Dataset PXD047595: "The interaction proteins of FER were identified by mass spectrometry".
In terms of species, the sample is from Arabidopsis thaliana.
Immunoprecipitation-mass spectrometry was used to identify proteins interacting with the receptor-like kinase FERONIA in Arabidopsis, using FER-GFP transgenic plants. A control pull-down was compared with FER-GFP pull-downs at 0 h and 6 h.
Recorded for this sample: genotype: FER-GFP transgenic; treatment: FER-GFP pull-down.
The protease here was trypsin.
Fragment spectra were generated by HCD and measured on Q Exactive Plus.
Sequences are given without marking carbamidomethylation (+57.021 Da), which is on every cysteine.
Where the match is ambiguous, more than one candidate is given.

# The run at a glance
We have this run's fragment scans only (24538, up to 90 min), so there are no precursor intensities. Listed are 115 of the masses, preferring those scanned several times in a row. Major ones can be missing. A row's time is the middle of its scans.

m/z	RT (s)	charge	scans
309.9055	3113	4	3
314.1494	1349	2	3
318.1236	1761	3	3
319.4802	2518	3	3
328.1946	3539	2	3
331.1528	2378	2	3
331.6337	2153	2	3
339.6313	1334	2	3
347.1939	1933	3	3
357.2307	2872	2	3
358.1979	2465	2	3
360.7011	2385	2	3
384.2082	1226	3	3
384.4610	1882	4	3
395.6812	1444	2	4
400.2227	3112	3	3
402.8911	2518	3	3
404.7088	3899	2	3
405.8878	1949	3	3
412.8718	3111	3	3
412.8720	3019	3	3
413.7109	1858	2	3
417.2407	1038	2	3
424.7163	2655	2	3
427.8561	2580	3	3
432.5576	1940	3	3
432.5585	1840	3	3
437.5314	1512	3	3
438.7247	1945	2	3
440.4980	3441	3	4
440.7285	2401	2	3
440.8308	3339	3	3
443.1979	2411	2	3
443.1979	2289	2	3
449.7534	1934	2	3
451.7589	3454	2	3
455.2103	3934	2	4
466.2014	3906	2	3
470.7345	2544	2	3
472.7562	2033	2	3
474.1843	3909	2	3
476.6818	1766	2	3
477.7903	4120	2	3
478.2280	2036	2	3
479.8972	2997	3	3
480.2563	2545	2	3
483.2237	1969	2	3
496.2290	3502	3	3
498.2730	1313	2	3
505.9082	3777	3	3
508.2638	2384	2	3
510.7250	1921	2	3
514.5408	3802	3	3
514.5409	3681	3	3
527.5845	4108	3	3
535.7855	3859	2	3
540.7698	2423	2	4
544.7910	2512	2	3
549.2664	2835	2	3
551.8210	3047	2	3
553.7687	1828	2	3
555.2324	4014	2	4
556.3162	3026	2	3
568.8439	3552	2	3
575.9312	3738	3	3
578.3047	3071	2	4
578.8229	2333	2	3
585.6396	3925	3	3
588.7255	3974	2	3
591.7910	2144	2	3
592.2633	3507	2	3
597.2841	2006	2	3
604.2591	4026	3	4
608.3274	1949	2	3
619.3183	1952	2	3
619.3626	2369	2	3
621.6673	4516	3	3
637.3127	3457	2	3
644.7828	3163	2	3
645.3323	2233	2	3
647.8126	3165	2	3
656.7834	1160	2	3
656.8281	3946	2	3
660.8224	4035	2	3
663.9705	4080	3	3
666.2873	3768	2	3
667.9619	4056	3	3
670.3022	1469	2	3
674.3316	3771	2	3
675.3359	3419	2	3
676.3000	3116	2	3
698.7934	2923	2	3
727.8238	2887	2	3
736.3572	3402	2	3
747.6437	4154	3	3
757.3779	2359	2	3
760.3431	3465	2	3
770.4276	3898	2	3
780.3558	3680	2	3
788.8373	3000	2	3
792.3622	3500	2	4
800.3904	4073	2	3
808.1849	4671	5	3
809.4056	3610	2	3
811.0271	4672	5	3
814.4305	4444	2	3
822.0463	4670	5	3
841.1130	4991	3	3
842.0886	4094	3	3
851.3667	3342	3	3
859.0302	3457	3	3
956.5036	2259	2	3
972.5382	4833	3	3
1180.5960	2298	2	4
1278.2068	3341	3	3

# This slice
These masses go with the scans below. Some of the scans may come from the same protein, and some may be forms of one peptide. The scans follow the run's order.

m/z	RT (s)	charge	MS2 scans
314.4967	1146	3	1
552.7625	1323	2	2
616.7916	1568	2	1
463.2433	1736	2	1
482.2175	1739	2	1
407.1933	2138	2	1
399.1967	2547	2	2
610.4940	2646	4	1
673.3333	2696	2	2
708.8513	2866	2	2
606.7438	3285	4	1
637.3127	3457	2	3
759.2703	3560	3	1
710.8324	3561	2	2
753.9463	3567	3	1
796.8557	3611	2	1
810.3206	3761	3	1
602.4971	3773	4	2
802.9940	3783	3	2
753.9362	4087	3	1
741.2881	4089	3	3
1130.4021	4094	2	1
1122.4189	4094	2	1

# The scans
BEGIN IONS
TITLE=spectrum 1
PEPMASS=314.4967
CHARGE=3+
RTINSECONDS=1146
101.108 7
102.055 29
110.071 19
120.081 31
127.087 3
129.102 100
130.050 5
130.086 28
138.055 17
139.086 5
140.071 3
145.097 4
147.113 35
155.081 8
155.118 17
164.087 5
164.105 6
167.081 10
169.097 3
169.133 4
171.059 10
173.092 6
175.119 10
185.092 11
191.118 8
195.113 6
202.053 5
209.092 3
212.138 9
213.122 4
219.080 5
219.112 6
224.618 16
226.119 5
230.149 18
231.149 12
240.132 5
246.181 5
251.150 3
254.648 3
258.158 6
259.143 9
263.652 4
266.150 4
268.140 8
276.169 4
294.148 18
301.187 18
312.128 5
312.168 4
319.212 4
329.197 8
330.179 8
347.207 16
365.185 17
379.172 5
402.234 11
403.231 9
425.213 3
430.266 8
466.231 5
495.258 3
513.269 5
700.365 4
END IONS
Peaks accounted for:
147.113 y1
294.148 y2
365.185 y3
466.231 y4
276.169 b2
347.207 b3
129.102 y1-H2O
130.086 y1-NH3
230.149 y2-CH4SO
301.187 y3-CH4SO
402.234 y4-CH4SO
258.158 b2-H2O
259.143 b2-NH3
329.197 b3-H2O
330.179 b3-NH3
101.108 a1
319.212 a3
102.055 imm. E
120.081 imm. F
Proposed peptides:
* KFAETAM(+15.99)K (confidence 0.99)

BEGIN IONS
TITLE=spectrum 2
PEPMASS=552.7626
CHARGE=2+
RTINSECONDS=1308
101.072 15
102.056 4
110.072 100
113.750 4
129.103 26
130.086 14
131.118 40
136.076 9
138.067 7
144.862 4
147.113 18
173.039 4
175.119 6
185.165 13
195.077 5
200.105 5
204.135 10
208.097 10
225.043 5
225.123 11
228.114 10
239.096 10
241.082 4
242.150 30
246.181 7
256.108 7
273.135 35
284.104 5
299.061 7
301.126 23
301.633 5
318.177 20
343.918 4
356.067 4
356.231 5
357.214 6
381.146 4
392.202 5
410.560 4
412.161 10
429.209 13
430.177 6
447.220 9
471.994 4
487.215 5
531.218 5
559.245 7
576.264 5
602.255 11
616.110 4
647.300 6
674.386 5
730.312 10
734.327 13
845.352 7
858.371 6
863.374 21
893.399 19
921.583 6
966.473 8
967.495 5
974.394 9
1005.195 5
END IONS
Peaks accounted for:
147.113 y1
204.135 y2
318.177 y3
447.220 y4
576.264 y5
647.300 y6
734.327 y7
863.374 y8
242.150 b2
129.103 y1-H2O
130.086 y1-NH3
429.209 y4-H2O
487.215 y9-H2O(2+)
225.123 b2-NH3
101.072 imm. Q
102.056 imm. E
Proposed peptides:
* LQESAEENGK (confidence 0.99)

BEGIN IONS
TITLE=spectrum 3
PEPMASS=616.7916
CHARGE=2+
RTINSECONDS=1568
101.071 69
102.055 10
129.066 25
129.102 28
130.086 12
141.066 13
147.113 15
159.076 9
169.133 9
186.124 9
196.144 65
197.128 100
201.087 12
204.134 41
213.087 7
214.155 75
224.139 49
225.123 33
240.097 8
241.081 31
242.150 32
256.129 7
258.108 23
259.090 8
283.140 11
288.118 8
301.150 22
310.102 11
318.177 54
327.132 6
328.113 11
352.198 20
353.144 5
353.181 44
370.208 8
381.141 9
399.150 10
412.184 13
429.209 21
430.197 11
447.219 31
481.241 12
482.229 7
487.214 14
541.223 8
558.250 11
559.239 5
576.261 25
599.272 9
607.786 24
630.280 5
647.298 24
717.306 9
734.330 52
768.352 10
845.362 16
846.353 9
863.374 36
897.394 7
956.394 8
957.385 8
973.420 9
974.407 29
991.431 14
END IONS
Relative to scan 2, the neutral mass is about 128.06 Da heavier. Recurring here: scan 2's y1, y2, y3, y4, y5, y6, y7 and y8. Shifted by that mass: scan 2's b2 to 370.208 (b3 here).
Peaks accounted for:
147.113 y1
204.134 y2
318.177 y3
447.219 y4
576.261 y5
647.298 y6
734.330 y7
863.374 y8
991.431 y9
242.150 b2
370.208 b3
129.102 y1-H2O
130.086 y1-NH3
186.124 y2-H2O
301.150 y3-NH3
429.209 y4-H2O
430.197 y4-NH3
558.250 y5-H2O
559.239 y5-NH3
717.306 y7-NH3
845.362 y8-H2O
846.353 y8-NH3
973.420 y9-H2O
974.407 y9-NH3
487.214 y9-H2O(2+)
224.139 b2-H2O
225.123 b2-NH3
352.198 b3-H2O
353.181 b3-NH3
481.241 b4-H2O
482.229 b4-NH3
768.352 b7-H2O
897.394 b8-H2O
101.071 a1
214.155 a2
607.786 precursor-H2O(2+)
141.066 SA-H2O internal
159.076 SA internal
201.087 AE internal
240.097 QE-H2O internal
241.081 EE-H2O internal
258.108 QE internal
259.090 EE internal
288.118 ESA internal
102.055 imm. E
Proposed peptides:
* QLQESAEENGK (confidence 0.99)

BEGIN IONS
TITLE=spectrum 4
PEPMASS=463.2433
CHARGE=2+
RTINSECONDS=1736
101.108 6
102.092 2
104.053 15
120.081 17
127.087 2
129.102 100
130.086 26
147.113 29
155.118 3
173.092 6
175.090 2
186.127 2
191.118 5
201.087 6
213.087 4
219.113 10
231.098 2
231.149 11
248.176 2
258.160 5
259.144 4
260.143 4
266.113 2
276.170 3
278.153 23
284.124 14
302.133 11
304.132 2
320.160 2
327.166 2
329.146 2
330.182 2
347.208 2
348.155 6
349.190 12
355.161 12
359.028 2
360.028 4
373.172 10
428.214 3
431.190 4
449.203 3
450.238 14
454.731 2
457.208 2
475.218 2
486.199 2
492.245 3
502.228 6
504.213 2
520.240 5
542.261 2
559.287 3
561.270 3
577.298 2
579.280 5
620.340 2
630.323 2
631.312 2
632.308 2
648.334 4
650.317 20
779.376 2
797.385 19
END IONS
Compared with scan 1, this peptide measures about 16.00 Da lighter. Shared peaks include scan 1's b2, b3 and y1. Moved by the same mass: that scan's y2 to 278.153, y3 to 349.190, y4 to 450.238.
Peaks accounted for:
147.113 y1
278.153 y2
349.190 y3
450.238 y4
579.280 y5
650.317 y6
797.385 y7
276.170 b2
347.208 b3
577.298 b5
648.334 b6
779.376 b7
129.102 y1-H2O
130.086 y1-NH3
260.143 y2-H2O
561.270 y5-H2O
632.308 y6-H2O
258.160 b2-H2O
259.144 b2-NH3
330.182 b3-NH3
559.287 b5-H2O
630.323 b6-H2O
631.312 b6-NH3
101.108 a1
248.176 a2
620.340 a6
454.731 precursor-NH3(2+)
173.092 TA internal
191.118 FA-CO internal
201.087 AE internal
213.087 ET-H2O internal
219.113 FA internal
231.098 ET internal
284.124 AET-H2O internal
302.133 AET internal
304.132 TAM internal
348.155 FAE internal
373.172 AETA internal
449.203 FAET internal
104.053 imm. M
120.081 imm. F
Proposed peptides:
* KFAETAMK (confidence 0.99)

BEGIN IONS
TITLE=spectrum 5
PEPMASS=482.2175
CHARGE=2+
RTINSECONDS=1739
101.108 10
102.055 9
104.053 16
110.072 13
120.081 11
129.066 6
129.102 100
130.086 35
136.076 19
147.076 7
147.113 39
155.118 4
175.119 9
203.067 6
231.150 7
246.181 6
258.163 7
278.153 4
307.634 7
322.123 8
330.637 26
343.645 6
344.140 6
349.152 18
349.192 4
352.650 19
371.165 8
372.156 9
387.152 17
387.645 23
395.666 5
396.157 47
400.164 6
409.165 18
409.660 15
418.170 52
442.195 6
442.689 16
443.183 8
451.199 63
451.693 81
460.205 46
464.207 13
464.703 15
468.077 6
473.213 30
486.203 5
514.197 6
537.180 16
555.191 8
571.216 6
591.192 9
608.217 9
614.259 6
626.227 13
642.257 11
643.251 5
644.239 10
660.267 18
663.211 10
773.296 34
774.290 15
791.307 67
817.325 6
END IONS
Compared with scan 4, this peptide measures about 37.95 Da heavier. The peaks in common include that scan's y1, y2 and y3. Shifted by that mass: that scan's b7 to 817.325.
Peaks accounted for:
147.113 y1
278.153 y2
349.192 y3
418.170 y7(2+)
514.197 b4
343.645 b6(2+)
817.325 b7
409.165 b7(2+)
129.102 y1-H2O
130.086 y1-NH3
409.660 y7-NH3(2+)
258.163 b2-H2O
400.164 b7-H2O(2+)
101.108 a1
486.203 a4
473.213 precursor-H2O(2+)
104.053 imm. M
120.081 imm. F
Proposed peptides:
* KFAETAMK plus a calcium ion in place of two protons (+37.947 Da), site not determined (confidence 0.90)

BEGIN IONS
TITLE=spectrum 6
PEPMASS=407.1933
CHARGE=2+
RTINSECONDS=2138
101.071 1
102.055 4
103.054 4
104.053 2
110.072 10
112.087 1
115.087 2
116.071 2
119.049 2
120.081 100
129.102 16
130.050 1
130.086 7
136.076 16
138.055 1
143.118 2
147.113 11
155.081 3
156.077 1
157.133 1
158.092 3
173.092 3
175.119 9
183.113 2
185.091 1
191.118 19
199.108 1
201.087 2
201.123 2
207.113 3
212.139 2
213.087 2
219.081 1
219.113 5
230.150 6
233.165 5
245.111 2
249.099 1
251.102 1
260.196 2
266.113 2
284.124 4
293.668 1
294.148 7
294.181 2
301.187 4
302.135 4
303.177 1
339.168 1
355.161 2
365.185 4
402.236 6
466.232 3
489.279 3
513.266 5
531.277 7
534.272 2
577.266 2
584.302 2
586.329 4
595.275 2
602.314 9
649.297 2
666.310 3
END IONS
Compared with scan 1, the neutral mass is about 128.10 Da lighter. The peaks in common include scan 1's y1, y2, y3 and y4. Moved by the same mass: scan 1's b3 to 219.113 (b2 here).
Peaks accounted for:
147.113 y1
294.148 y2
365.185 y3
466.232 y4
595.275 y5
666.310 y6
219.113 b2
129.102 y1-H2O
130.086 y1-NH3
230.150 y2-CH4SO
301.187 y3-CH4SO
402.236 y4-CH4SO
531.277 y5-CH4SO
577.266 y5-H2O
602.314 y6-CH4SO
191.118 a2
155.081 TA-H2O internal
173.092 TA internal
201.087 AE internal
219.081 AM(+15.99) internal
284.124 AET-H2O internal
302.135 AET internal
102.055 imm. E
104.053 imm. M
120.081 imm. F
Proposed peptides:
* FAETAM(+15.99)K (confidence 0.99)

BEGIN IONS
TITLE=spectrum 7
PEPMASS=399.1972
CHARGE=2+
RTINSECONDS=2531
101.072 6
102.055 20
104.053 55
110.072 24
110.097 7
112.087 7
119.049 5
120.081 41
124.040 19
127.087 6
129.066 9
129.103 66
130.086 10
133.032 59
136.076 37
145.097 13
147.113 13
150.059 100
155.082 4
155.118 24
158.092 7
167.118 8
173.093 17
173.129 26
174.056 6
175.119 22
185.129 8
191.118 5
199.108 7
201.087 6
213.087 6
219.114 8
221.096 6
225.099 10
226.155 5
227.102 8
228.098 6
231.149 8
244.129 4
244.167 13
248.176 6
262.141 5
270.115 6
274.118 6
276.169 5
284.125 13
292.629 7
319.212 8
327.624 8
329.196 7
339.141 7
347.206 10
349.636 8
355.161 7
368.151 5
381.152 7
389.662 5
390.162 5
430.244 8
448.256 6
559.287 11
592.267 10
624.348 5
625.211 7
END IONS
Against scan 4, this peptide measures about 128.09 Da lighter. The peaks in common include scan 4's b2 and b3. Moved by the same mass: that scan's y2 to 150.059 (y1 here), y3 to 221.096 (y2 here).
Peaks accounted for:
150.059 y1
221.096 y2
276.169 b2
347.206 b3
329.196 b3-H2O
559.287 b5-H2O
248.176 a2
319.212 a3
102.055 imm. E
104.053 imm. M
120.081 imm. F
Proposed peptides:
* KFAETAM (confidence 0.85)

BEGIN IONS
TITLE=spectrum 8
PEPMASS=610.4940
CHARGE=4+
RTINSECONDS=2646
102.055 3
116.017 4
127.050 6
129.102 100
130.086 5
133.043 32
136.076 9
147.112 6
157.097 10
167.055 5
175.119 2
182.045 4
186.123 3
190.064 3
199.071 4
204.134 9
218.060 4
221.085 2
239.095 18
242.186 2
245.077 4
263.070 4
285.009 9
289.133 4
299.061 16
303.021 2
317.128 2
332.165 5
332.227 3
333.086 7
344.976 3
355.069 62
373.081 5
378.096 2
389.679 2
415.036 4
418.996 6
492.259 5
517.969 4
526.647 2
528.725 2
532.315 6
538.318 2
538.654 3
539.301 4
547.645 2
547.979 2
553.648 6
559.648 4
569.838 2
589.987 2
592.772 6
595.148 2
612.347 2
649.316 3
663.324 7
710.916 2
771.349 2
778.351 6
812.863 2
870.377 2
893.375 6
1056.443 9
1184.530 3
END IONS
Peaks accounted for:
147.112 y1
204.134 y2
332.227 y3
492.259 y4
663.324 y6
332.165 y6(2+)
778.351 y7
389.679 y7(2+)
893.375 y8
1056.443 y9
528.725 y9(2+)
1184.530 y10
592.772 y10(2+)
649.316 y11(2+)
771.349 y13(2+)
157.097 b2
317.128 b3
130.086 y1-NH3
186.123 y2-H2O
129.102 a2
289.133 a3
190.064 CG-CO internal
218.060 CG internal
242.186 IK internal
245.077 DE internal
263.070 DM(+15.99) internal
333.086 CGD internal
378.096 DM(+15.99)D internal
102.055 imm. E
133.043 imm. C(cam)
136.076 imm. Y
Proposed peptides:
* GVCGDM(+15.99)DM(+15.99)DEIKYDDGNCKGK (confidence 0.99)

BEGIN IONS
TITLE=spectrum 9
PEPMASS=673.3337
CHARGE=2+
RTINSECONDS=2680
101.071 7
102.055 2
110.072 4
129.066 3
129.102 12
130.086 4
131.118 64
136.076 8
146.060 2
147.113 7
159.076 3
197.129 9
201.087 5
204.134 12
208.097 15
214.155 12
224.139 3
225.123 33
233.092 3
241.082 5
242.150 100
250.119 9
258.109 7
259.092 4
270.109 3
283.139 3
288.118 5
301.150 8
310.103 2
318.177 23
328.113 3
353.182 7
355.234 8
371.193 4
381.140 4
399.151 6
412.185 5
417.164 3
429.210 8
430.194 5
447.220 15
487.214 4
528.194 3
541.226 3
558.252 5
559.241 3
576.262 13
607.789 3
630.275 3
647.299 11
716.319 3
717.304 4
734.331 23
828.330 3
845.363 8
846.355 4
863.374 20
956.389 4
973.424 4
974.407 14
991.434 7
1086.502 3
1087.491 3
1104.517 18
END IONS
Compared with scan 3, this peptide measures about 113.08 Da heavier. Recurring here: scan 3's y2, y3, y4, y5, y6, y7, y8 and y9. Shifted by that mass: scan 3's b2 to 355.234 (b3 here).
Peaks accounted for:
147.113 y1
204.134 y2
318.177 y3
447.220 y4
576.262 y5
647.299 y6
734.331 y7
863.374 y8
991.434 y9
1104.517 y10
242.150 b2
355.234 b3
129.102 y1-H2O
130.086 y1-NH3
301.150 y3-NH3
429.210 y4-H2O
430.194 y4-NH3
558.252 y5-H2O
559.241 y5-NH3
630.275 y6-NH3
716.319 y7-H2O
717.304 y7-NH3
845.363 y8-H2O
846.355 y8-NH3
973.424 y9-H2O
974.407 y9-NH3
487.214 y9-H2O(2+)
1086.502 y10-H2O
1087.491 y10-NH3
607.789 y11-H2O(2+)
224.139 b2-H2O
225.123 b2-NH3
214.155 a2
159.076 SA internal
201.087 AE internal
241.082 EE-H2O internal
258.109 QE internal
259.092 EE internal
270.109 ESA-H2O internal
288.118 ESA internal
353.182 LQE-H2O internal
371.193 LQE internal
417.164 ESAE internal
101.071 imm. Q
102.055 imm. E
Proposed peptides:
* LQLQESAEENGK (confidence 0.99)

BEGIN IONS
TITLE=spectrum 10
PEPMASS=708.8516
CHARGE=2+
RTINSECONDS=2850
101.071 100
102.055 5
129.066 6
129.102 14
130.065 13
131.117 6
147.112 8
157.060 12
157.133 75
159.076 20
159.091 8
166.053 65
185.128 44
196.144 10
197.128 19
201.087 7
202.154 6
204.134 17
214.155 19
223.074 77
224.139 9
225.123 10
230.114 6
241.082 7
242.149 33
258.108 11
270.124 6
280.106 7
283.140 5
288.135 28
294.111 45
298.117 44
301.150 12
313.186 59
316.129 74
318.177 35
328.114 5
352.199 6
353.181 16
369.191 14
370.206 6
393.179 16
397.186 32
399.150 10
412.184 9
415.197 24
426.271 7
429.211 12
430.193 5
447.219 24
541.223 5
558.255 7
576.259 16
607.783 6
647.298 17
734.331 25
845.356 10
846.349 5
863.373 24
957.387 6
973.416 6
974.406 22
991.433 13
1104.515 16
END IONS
Against scan 9, the neutral mass is about 71.04 Da heavier. Recurring here: that scan's y3, y4, y5, y6, y7, y8, y9 and y10. Moved by the same mass: scan 9's b2 to 313.186 (b3 here), b3 to 426.271 (b4 here).
Peaks accounted for:
147.112 y1
204.134 y2
318.177 y3
447.219 y4
576.259 y5
647.298 y6
734.331 y7
863.373 y8
991.433 y9
1104.515 y10
185.128 b2
313.186 b3
426.271 b4
129.102 y1-H2O
301.150 y3-NH3
429.211 y4-H2O
430.193 y4-NH3
558.255 y5-H2O
845.356 y8-H2O
846.349 y8-NH3
973.416 y9-H2O
974.406 y9-NH3
607.783 y11-H2O(2+)
157.133 a2
370.206 QLQ internal
101.071 imm. Q
102.055 imm. E
Proposed peptides:
* ALQLQESAEENGK (confidence 0.99)

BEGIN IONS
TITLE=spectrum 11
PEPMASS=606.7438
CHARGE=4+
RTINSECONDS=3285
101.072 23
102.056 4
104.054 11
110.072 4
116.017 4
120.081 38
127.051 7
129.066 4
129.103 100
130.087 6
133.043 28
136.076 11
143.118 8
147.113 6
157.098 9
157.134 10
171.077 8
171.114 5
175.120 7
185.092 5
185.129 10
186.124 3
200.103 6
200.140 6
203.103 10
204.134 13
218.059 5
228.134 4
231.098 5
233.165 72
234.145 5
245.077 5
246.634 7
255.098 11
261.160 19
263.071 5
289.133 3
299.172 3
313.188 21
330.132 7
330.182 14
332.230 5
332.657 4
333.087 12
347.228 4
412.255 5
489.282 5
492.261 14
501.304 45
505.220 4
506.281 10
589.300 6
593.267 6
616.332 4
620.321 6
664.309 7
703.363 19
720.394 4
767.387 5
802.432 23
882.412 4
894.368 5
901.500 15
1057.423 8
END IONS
Against scan 8, the neutral mass is about 15.00 Da lighter. Recurring here: that scan's b2, y1, y2, y3 and y4.
Peaks accounted for:
147.113 y1
204.134 y2
332.230 y3
492.261 y4
246.634 y4(2+)
203.103 y5(3+)
664.309 y6
332.657 y6(2+)
894.368 y8
1057.423 y9
593.267 y10(2+)
157.098 b2
130.087 y1-NH3
186.124 y2-H2O
129.103 a2
289.133 a3
333.087 CGD internal
102.056 imm. E
104.054 imm. M
133.043 imm. C(cam)
136.076 imm. Y
Proposed peptides:
* GVCGDMDM(+15.99)DEIKYDDGN(+0.98)CKGK (confidence 0.50)
* GVCGDM(+15.99)DMDEIKYDDGN(+0.98)CKGK (confidence 0.45)

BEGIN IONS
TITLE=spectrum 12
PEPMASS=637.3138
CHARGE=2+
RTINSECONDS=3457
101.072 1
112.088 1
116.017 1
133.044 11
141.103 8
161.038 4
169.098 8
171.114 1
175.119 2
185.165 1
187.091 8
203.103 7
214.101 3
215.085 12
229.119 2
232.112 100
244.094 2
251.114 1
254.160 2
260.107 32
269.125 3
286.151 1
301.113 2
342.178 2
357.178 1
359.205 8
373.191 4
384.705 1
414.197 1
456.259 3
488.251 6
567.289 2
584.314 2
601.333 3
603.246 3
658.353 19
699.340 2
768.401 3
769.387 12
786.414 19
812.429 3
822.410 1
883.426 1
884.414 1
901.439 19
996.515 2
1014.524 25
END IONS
Peaks accounted for:
203.103 y2
359.205 y3
488.251 y4
601.333 y5
658.353 y6
786.414 y7
901.439 y8
1014.524 y9
260.107 b2
373.191 b3
342.178 y3-NH3
768.401 y7-H2O
769.387 y7-NH3
384.705 y7-H2O(2+)
883.426 y8-H2O
884.414 y8-NH3
996.515 y9-H2O
133.044 a1
232.112 a2
171.114 GI internal
229.119 LD internal
244.094 DQ internal
254.160 RP internal
286.151 ER internal
301.113 DQG internal
357.178 LDQ internal
414.197 LDQG internal
456.259 GIER internal
101.072 imm. Q
112.088 imm. R-NH3
Proposed peptides:
* CVLDQGIERPS (confidence 0.99)

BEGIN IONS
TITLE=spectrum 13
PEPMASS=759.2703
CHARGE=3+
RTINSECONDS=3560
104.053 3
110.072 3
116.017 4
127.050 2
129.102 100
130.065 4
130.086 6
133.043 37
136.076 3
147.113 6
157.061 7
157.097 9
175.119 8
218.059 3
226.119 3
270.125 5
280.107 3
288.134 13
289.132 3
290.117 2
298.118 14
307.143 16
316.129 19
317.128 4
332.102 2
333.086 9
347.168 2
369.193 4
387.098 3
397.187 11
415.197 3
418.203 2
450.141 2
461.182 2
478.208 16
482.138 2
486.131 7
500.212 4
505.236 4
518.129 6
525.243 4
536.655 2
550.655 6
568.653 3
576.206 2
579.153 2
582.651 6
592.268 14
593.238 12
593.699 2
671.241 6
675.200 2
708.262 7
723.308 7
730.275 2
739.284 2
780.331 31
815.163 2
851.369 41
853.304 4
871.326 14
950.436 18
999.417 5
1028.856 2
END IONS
Against scan 8, the neutral mass is about 163.16 Da lighter. The peaks in common include that scan's b2, b3 and y1.
Peaks accounted for:
147.113 y1
307.143 y2
478.208 y4
593.238 y5
708.262 y6
871.326 y7
999.417 y8
500.212 y8(2+)
157.097 b2
317.128 b3
130.086 y1-NH3
290.117 y2-NH3
461.182 y4-NH3
576.206 y5-NH3
129.102 a2
289.132 a3
332.102 GNC internal
104.053 imm. M
133.043 imm. C(cam)
136.076 imm. Y
Proposed peptides:
* GVCGDMDM(+15.99)DEIKYDDGNCK + a calcium ion in place of two protons (+37.947 Da) (site open) (confidence 0.55)
* GVCGDM(+15.99)DMDEIKYDDGNCK with a calcium ion in place of two protons (+37.947 Da); the site is not settled (confidence 0.35)

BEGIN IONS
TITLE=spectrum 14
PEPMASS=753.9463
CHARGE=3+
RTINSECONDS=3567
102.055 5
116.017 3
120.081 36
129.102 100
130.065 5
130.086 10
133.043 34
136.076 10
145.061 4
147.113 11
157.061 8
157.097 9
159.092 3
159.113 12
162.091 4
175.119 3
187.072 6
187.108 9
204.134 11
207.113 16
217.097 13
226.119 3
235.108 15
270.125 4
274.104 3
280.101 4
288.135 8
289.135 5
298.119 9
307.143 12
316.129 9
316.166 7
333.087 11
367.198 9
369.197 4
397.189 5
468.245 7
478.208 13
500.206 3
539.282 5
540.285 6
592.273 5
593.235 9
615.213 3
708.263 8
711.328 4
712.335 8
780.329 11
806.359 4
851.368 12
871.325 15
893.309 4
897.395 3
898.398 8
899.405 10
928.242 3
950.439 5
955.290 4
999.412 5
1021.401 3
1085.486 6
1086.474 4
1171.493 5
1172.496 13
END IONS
Peaks accounted for:
147.113 y1
307.143 y2
478.208 y4
593.235 y5
708.263 y6
871.325 y7
999.412 y8
157.097 b2
130.086 y1-NH3
955.290 b9-CH4SO
129.102 a2
289.135 a3
102.055 imm. E
133.043 imm. C(cam)
136.076 imm. Y
Proposed peptides:
* GVCGDMDM(+15.99)DEIKYDDGNCK + a sodium ion in place of a proton (+21.982 Da) (site open) (confidence 0.20)
* GVCGDM(+15.99)DMDEIKYDDGNCK plus a sodium ion in place of a proton (+21.982 Da), site not determined (confidence 0.20)

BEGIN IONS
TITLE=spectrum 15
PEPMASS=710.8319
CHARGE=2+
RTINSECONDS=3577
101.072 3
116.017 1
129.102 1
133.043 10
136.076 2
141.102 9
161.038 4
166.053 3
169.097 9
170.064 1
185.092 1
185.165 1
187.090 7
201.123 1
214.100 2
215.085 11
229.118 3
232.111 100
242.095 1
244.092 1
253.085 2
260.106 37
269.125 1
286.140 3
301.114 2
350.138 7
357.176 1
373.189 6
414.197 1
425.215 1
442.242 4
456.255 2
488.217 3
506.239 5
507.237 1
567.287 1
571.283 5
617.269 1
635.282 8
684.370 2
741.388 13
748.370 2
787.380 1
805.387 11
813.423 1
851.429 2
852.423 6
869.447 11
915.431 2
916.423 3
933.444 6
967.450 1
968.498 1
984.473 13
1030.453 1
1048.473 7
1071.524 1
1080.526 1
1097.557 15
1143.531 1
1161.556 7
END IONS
Against scan 12, this peptide measures about 147.04 Da heavier. Shared peaks include scan 12's b2 and b3. Shifted by that mass: that scan's y2 to 350.138 (y3 here), y3 to 506.239 (y4 here), y4 to 635.282 (y5 here), y5 to 748.370 (y6 here), y6 to 805.387 (y7 here).
Peaks accounted for:
166.053 y1
253.085 y2
350.138 y3
506.239 y4
635.282 y5
748.370 y6
805.387 y7
933.444 y8
1048.473 y9
1161.556 y10
260.106 b2
373.189 b3
488.217 b4
915.431 b8
1071.524 b9
286.140 y3-CH4SO
442.242 y4-CH4SO
571.283 y5-CH4SO
617.269 y5-H2O
684.370 y6-CH4SO
741.388 y7-CH4SO
787.380 y7-H2O
869.447 y8-CH4SO
916.423 y8-NH3
984.473 y9-CH4SO
1030.453 y9-H2O
1097.557 y10-CH4SO
242.095 b2-H2O
133.043 a1
232.111 a2
185.092 PS internal
201.123 LD-CO internal
229.118 LD internal
244.092 DQ internal
301.114 DQG internal
357.176 LDQ internal
414.197 LDQG internal
456.255 GIER internal
101.072 imm. Q
Proposed peptides:
* CVLDQGIERPSM(+15.99) (confidence 0.99)

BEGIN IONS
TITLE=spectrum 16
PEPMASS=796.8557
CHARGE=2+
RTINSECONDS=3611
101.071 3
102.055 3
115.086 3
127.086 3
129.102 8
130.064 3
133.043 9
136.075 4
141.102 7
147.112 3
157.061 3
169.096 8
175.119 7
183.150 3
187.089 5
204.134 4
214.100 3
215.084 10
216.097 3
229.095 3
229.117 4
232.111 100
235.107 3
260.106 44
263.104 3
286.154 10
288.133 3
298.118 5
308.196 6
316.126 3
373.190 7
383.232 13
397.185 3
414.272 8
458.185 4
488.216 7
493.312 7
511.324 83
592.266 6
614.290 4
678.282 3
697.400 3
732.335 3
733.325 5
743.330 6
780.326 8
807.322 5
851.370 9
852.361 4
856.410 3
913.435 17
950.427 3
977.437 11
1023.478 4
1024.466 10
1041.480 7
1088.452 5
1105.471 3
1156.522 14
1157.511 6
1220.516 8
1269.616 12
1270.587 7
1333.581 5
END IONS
Against scan 15, the neutral mass is about 172.05 Da heavier. The peaks in common include scan 15's b2, b3 and b4. Shifted by that mass: that scan's y4 to 678.282 (y6 here), y5 to 807.322 (y7 here), y7 to 977.437 (y9 here), y9 to 1220.516 (y11 here), y10 to 1333.581 (y12 here).
Peaks accounted for:
678.282 y6
807.322 y7
977.437 y9
1220.516 y11
1333.581 y12
260.106 b2
373.190 b3
488.216 b4
458.185 y5-CH4SO
614.290 y6-CH4SO
743.330 y7-CH4SO
856.410 y8-CH4SO
913.435 y9-CH4SO
1088.452 y10-NH3
1156.522 y11-CH4SO
133.043 a1
232.111 a2
101.071 imm. Q
102.055 imm. E
Proposed peptides:
* CVLDQGIERPSM(+15.99)GD (confidence 0.65)

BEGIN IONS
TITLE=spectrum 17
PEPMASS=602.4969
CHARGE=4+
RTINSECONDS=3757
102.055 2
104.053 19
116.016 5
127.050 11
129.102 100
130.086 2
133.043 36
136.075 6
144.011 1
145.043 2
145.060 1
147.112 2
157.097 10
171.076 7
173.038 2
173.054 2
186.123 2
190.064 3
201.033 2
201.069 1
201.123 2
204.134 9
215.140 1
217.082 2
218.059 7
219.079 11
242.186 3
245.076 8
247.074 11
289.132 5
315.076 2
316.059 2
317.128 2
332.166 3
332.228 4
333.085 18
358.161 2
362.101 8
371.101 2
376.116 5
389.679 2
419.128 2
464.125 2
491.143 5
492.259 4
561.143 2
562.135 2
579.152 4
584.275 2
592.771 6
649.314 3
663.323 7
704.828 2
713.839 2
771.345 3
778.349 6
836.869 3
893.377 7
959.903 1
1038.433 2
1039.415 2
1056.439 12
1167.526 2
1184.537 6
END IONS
Against scan 8, the neutral mass is about 31.99 Da lighter. Shared peaks include scan 8's y7, y7(2+), y8, y9, y10, y10(2+), y11(2+) and y13(2+).
Peaks accounted for:
147.112 y1
204.134 y2
332.228 y3
492.259 y4
663.323 y6
332.166 y6(2+)
778.349 y7
389.679 y7(2+)
893.377 y8
1056.439 y9
1184.537 y10
592.771 y10(2+)
649.314 y11(2+)
713.839 y12(2+)
771.345 y13(2+)
836.869 y14(2+)
959.903 y16(2+)
157.097 b2
317.128 b3
130.086 y1-NH3
186.123 y2-H2O
1038.433 y9-H2O
1039.415 y9-NH3
704.828 y12-H2O(2+)
129.102 a2
289.132 a3
145.060 GD-CO internal
173.054 GD internal
190.064 CG-CO internal
217.082 DE-CO internal
218.059 CG internal
219.079 DM-CO internal
242.186 IK internal
245.076 DE internal
247.074 DM internal
333.085 CGD internal
358.161 DEI internal
362.101 DMD internal
376.116 MDE internal
464.125 CGDM internal
491.143 DMDE internal
102.055 imm. E
104.053 imm. M
133.043 imm. C(cam)
136.075 imm. Y
Proposed peptides:
* GVCGDMDMDEIKYDDGNCKGK (confidence 0.99)

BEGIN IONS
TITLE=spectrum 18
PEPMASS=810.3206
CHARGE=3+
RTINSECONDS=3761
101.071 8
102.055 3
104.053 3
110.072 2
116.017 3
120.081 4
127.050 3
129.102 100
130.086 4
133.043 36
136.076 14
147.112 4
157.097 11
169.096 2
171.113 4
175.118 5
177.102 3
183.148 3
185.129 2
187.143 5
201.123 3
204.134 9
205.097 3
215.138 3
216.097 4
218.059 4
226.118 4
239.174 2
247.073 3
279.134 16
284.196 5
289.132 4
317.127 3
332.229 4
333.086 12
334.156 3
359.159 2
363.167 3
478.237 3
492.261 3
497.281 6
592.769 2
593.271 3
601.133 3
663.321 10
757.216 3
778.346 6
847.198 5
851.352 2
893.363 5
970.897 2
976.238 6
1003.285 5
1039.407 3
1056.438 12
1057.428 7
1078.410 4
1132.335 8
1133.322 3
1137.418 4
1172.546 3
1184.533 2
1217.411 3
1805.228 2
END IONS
Against scan 17, this peptide measures about 21.98 Da heavier. Recurring here: that scan's y3, y4, y6, y7, y8, y9, y10 and y10(2+). Shifted by that mass, divided by the ion's charge: that scan's y16(2+) to 970.897.
Peaks accounted for:
147.112 y1
204.134 y2
332.229 y3
492.261 y4
663.321 y6
778.346 y7
893.363 y8
1056.438 y9
1184.533 y10
592.769 y10(2+)
970.897 y16(2+)
157.097 b2
317.127 b3
757.216 b7
1003.285 b9
1132.335 b10
130.086 y1-NH3
1039.407 y9-NH3
129.102 a2
289.132 a3
218.059 CG internal
247.073 DM internal
333.086 CGD internal
102.055 imm. E
104.053 imm. M
133.043 imm. C(cam)
136.076 imm. Y
593.271 y10(2+) 13C
Proposed peptides:
* GVCGDMDMDEIKYDDGNCKGK and a sodium ion in place of a proton (+21.982 Da), position not fixed by the fragments (confidence 0.90)

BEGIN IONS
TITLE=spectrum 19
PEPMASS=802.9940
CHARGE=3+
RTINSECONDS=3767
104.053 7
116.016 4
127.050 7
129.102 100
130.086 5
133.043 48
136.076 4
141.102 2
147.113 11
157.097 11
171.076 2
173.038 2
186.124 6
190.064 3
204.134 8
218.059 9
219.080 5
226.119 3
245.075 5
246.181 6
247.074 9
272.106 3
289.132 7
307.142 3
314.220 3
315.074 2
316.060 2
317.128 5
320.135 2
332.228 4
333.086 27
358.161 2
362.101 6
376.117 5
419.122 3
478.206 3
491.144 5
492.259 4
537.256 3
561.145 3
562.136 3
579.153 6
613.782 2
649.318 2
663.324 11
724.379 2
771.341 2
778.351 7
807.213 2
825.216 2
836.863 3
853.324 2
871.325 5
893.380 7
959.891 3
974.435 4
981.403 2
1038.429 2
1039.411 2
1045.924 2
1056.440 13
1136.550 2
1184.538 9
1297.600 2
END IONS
The same neutral mass as scan 17, in a different charge state and at about the same time. Recurring here: scan 17's y7, y8, y9, y10, y11(2+), y13(2+), y14(2+) and y16(2+).
Peaks accounted for:
147.113 y1
204.134 y2
332.228 y3
492.259 y4
663.324 y6
778.351 y7
893.380 y8
1056.440 y9
1184.538 y10
1297.600 y11
649.318 y11(2+)
771.341 y13(2+)
836.863 y14(2+)
959.891 y16(2+)
1045.924 y18(2+)
157.097 b2
317.128 b3
130.086 y1-NH3
186.124 y2-H2O
314.220 y3-H2O
1038.429 y9-H2O
1039.411 y9-NH3
129.102 a2
289.132 a3
190.064 CG-CO internal
218.059 CG internal
219.080 DM-CO internal
245.075 DE internal
247.074 DM internal
333.086 CGD internal
358.161 DEI internal
362.101 DMD internal
376.117 MDE internal
419.122 GDMD internal
491.144 DMDE internal
104.053 imm. M
133.043 imm. C(cam)
136.076 imm. Y
Proposed peptides:
* GVCGDMDMDEIKYDDGNCKGK (confidence 0.99)

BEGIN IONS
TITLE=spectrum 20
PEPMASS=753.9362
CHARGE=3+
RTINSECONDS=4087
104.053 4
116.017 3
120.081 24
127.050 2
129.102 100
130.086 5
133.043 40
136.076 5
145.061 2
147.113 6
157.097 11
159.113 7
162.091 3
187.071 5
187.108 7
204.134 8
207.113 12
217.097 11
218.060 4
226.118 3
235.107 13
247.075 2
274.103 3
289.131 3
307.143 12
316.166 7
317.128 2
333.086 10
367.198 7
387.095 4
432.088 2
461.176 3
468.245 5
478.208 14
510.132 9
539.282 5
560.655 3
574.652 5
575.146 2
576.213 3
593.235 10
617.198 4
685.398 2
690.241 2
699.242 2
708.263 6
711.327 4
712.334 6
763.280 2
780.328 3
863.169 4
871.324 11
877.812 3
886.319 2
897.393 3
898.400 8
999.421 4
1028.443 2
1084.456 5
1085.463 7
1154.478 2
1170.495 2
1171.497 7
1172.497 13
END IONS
Compared with scan 17, the neutral mass is about 147.17 Da lighter. The peaks in common include scan 17's b2, b3 and y1. Moved by the same mass, divided by the ion's charge: scan 17's y14(2+) to 763.280 (y12(2+) here), y16(2+) to 886.319 (y14(2+) here).
Peaks accounted for:
147.113 y1
307.143 y2
478.208 y4
593.235 y5
708.263 y6
871.324 y7
999.421 y8
763.280 y12(2+)
886.319 y14(2+)
157.097 b2
317.128 b3
130.086 y1-NH3
461.176 y4-NH3
576.213 y5-NH3
877.812 y14-NH3(2+)
129.102 a2
289.131 a3
218.060 CG internal
247.075 DM internal
333.086 CGD internal
104.053 imm. M
133.043 imm. C(cam)
136.076 imm. Y
Proposed peptides:
* GVCGDMDMDEIKYDDGNCK and a calcium ion in place of two protons (+37.947 Da), position not fixed by the fragments (confidence 0.90)

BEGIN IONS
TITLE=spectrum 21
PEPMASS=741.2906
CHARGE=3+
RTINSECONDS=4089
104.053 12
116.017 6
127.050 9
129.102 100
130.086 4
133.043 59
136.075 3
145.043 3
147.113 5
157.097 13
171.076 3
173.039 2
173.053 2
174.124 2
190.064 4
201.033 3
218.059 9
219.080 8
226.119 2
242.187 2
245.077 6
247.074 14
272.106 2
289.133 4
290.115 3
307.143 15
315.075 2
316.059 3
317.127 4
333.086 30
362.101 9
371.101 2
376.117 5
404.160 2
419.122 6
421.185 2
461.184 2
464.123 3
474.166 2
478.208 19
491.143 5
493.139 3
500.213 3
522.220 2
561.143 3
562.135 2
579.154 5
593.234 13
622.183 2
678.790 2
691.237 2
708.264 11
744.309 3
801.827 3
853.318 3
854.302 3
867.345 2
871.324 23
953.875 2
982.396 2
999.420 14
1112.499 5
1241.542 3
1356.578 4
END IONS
Relative to scan 20, this peptide measures about 37.94 Da lighter. Recurring here: scan 20's b3, y1, y2, y4, y5, y6, y7 and y8. Moved by the same mass, divided by the ion's charge: scan 20's y12(2+) to 744.309, y14(2+) to 867.345.
Peaks accounted for:
147.113 y1
307.143 y2
421.185 y3
478.208 y4
593.234 y5
708.264 y6
871.324 y7
999.420 y8
500.213 y8(2+)
1112.499 y9
1241.542 y10
1356.578 y11
678.790 y11(2+)
744.309 y12(2+)
801.827 y13(2+)
867.345 y14(2+)
157.097 b2
317.127 b3
130.086 y1-NH3
290.115 y2-NH3
404.160 y3-NH3
461.184 y4-NH3
691.237 y6-NH3
853.318 y7-H2O
854.302 y7-NH3
982.396 y8-NH3
129.102 a2
289.133 a3
173.053 GD internal
190.064 CG-CO internal
218.059 CG internal
219.080 DM-CO internal
242.187 IK internal
245.077 DE internal
247.074 DM internal
333.086 CGD internal
362.101 DMD internal
376.117 MDE internal
419.122 GDMD internal
464.123 CGDM internal
491.143 DMDE internal
493.139 DMDM internal
522.220 KYDD internal
104.053 imm. M
133.043 imm. C(cam)
136.075 imm. Y
Proposed peptides:
* GVCGDMDMDEIKYDDGNCK (confidence 0.99)

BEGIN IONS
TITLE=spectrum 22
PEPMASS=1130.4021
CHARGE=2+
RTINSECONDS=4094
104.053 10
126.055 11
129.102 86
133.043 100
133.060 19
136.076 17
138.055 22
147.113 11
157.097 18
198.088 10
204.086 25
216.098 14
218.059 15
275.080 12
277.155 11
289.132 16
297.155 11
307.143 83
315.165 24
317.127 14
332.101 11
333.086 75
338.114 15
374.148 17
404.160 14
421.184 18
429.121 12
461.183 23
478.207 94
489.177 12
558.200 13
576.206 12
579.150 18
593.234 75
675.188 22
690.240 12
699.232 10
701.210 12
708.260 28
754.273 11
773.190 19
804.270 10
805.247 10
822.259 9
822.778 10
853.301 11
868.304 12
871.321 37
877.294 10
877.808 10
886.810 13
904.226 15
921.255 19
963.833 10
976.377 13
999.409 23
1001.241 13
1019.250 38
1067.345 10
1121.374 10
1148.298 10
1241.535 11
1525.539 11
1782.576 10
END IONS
Same neutral mass as scan 20, in a different charge state and at about the same time. A modification may sit on another residue here, which would move the fragments between the two sites. Shared peaks include that scan's b3, y1, y2, y4, y5, y6, y7 and y8.
Peaks accounted for:
147.113 y1
307.143 y2
421.184 y3
478.207 y4
593.234 y5
708.260 y6
871.321 y7
999.409 y8
1241.535 y10
157.097 b2
317.127 b3
374.148 b4
489.177 b5
773.190 b7
904.226 b8
1019.250 b9
1148.298 b10
1782.576 b15
404.160 y3-NH3
461.183 y4-NH3
576.206 y5-NH3
690.240 y6-H2O
853.301 y7-H2O
877.808 y14-NH3(2+)
963.833 y16-NH3(2+)
1001.241 b9-H2O
129.102 a2
289.132 a3
218.059 CG internal
275.080 NC internal
332.101 GNC internal
333.086 CGD internal
104.053 imm. M
133.043 imm. C(cam)
136.076 imm. Y
Proposed peptides:
* GVCGDMDMDEIKYDDGNCK and a calcium ion in place of two protons (+37.947 Da), position not fixed by the fragments (confidence 0.90)

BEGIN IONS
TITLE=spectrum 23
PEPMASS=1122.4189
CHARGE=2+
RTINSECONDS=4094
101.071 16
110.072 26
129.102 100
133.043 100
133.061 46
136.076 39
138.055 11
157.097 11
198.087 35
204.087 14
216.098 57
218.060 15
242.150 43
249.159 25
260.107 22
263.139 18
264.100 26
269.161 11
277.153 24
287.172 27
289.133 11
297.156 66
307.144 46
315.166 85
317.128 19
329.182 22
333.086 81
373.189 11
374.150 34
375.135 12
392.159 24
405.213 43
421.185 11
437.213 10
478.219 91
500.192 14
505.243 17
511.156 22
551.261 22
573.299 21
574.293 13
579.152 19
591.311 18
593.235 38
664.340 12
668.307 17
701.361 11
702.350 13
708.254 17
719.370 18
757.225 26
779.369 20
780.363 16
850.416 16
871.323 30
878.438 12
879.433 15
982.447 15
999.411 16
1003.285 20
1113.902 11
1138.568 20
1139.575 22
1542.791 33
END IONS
Compared with scan 21, this peptide measures about 21.97 Da heavier. Recurring here: scan 21's b2, b3, y2, y3, y5, y6, y7 and y8.
Peaks accounted for:
307.144 y2
421.185 y3
593.235 y5
708.254 y6
871.323 y7
999.411 y8
157.097 b2
317.128 b3
374.150 b4
511.156 b5
757.225 b7
1003.285 b9
129.102 a2
289.133 a3
1113.902 precursor-NH3(2+)
133.043 imm. C(cam)
136.076 imm. Y
Proposed peptides:
* GVCGDMDMDEIKYDDGNCK plus a sodium ion in place of a proton (+21.982 Da), site not determined (confidence 0.90)

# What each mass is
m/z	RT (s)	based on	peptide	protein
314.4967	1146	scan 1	KFAETAM(+15.99)K	FER
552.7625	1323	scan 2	LQESAEENGK	FER
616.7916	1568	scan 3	QLQESAEENGK	FER
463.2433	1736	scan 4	KFAETAMK	FER
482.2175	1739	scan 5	KFAETAMK plus a calcium ion in place of two protons (+37.947 Da), site not determined	FER
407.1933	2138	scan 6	FAETAM(+15.99)K	FER
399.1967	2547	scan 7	KFAETAM	FER
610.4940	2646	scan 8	GVCGDM(+15.99)DM(+15.99)DEIKYDDGNCKGK	FER
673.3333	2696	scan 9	LQLQESAEENGK	FER
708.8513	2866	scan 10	ALQLQESAEENGK	FER
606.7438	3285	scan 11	GVCGDMDM(+15.99)DEIKYDDGN(+0.98)CKGK (site uncertain)	FER
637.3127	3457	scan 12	CVLDQGIERPS	FER
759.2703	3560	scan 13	GVCGDMDM(+15.99)DEIKYDDGNCK with a calcium ion in place of two protons (+37.947 Da) (unlocalised) (site uncertain)	FER
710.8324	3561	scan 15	CVLDQGIERPSM(+15.99)	FER
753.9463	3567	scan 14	GVCGDMDM(+15.99)DEIKYDDGNCK with a sodium ion in place of a proton (+21.982 Da); the site is not settled (only a guess)	FER, if the peptide is right
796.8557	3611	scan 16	CVLDQGIERPSM(+15.99)GD (uncertain)	FER, if the peptide is right
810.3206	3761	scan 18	GVCGDMDMDEIKYDDGNCKGK + a sodium ion in place of a proton (+21.982 Da) (site open)	FER
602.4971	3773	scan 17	GVCGDMDMDEIKYDDGNCKGK	FER
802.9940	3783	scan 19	GVCGDMDMDEIKYDDGNCKGK	FER
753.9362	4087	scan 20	GVCGDMDMDEIKYDDGNCK and a calcium ion in place of two protons (+37.947 Da), position not fixed by the fragments	FER
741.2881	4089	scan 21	GVCGDMDMDEIKYDDGNCK	FER
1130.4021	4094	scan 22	GVCGDMDMDEIKYDDGNCK, carrying a calcium ion in place of two protons (+37.947 Da) at an undetermined site	FER
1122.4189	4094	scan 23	GVCGDMDMDEIKYDDGNCK plus a sodium ion in place of a proton (+21.982 Da), site not determined	FER

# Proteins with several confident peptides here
- Scans 1, 2, 3, 4, 5, 6, 7, 8, 9, 10, 11, 12, 13, 15, 17, 18, 19, 20, 21, 22 and 23: 11 peptides of Receptor-like protein kinase FERONIA (FER, Q9SCZ4). These scans cover residues 781-800 and 810-843 of its 895 residues. Scans 14 and 16 may belong here too.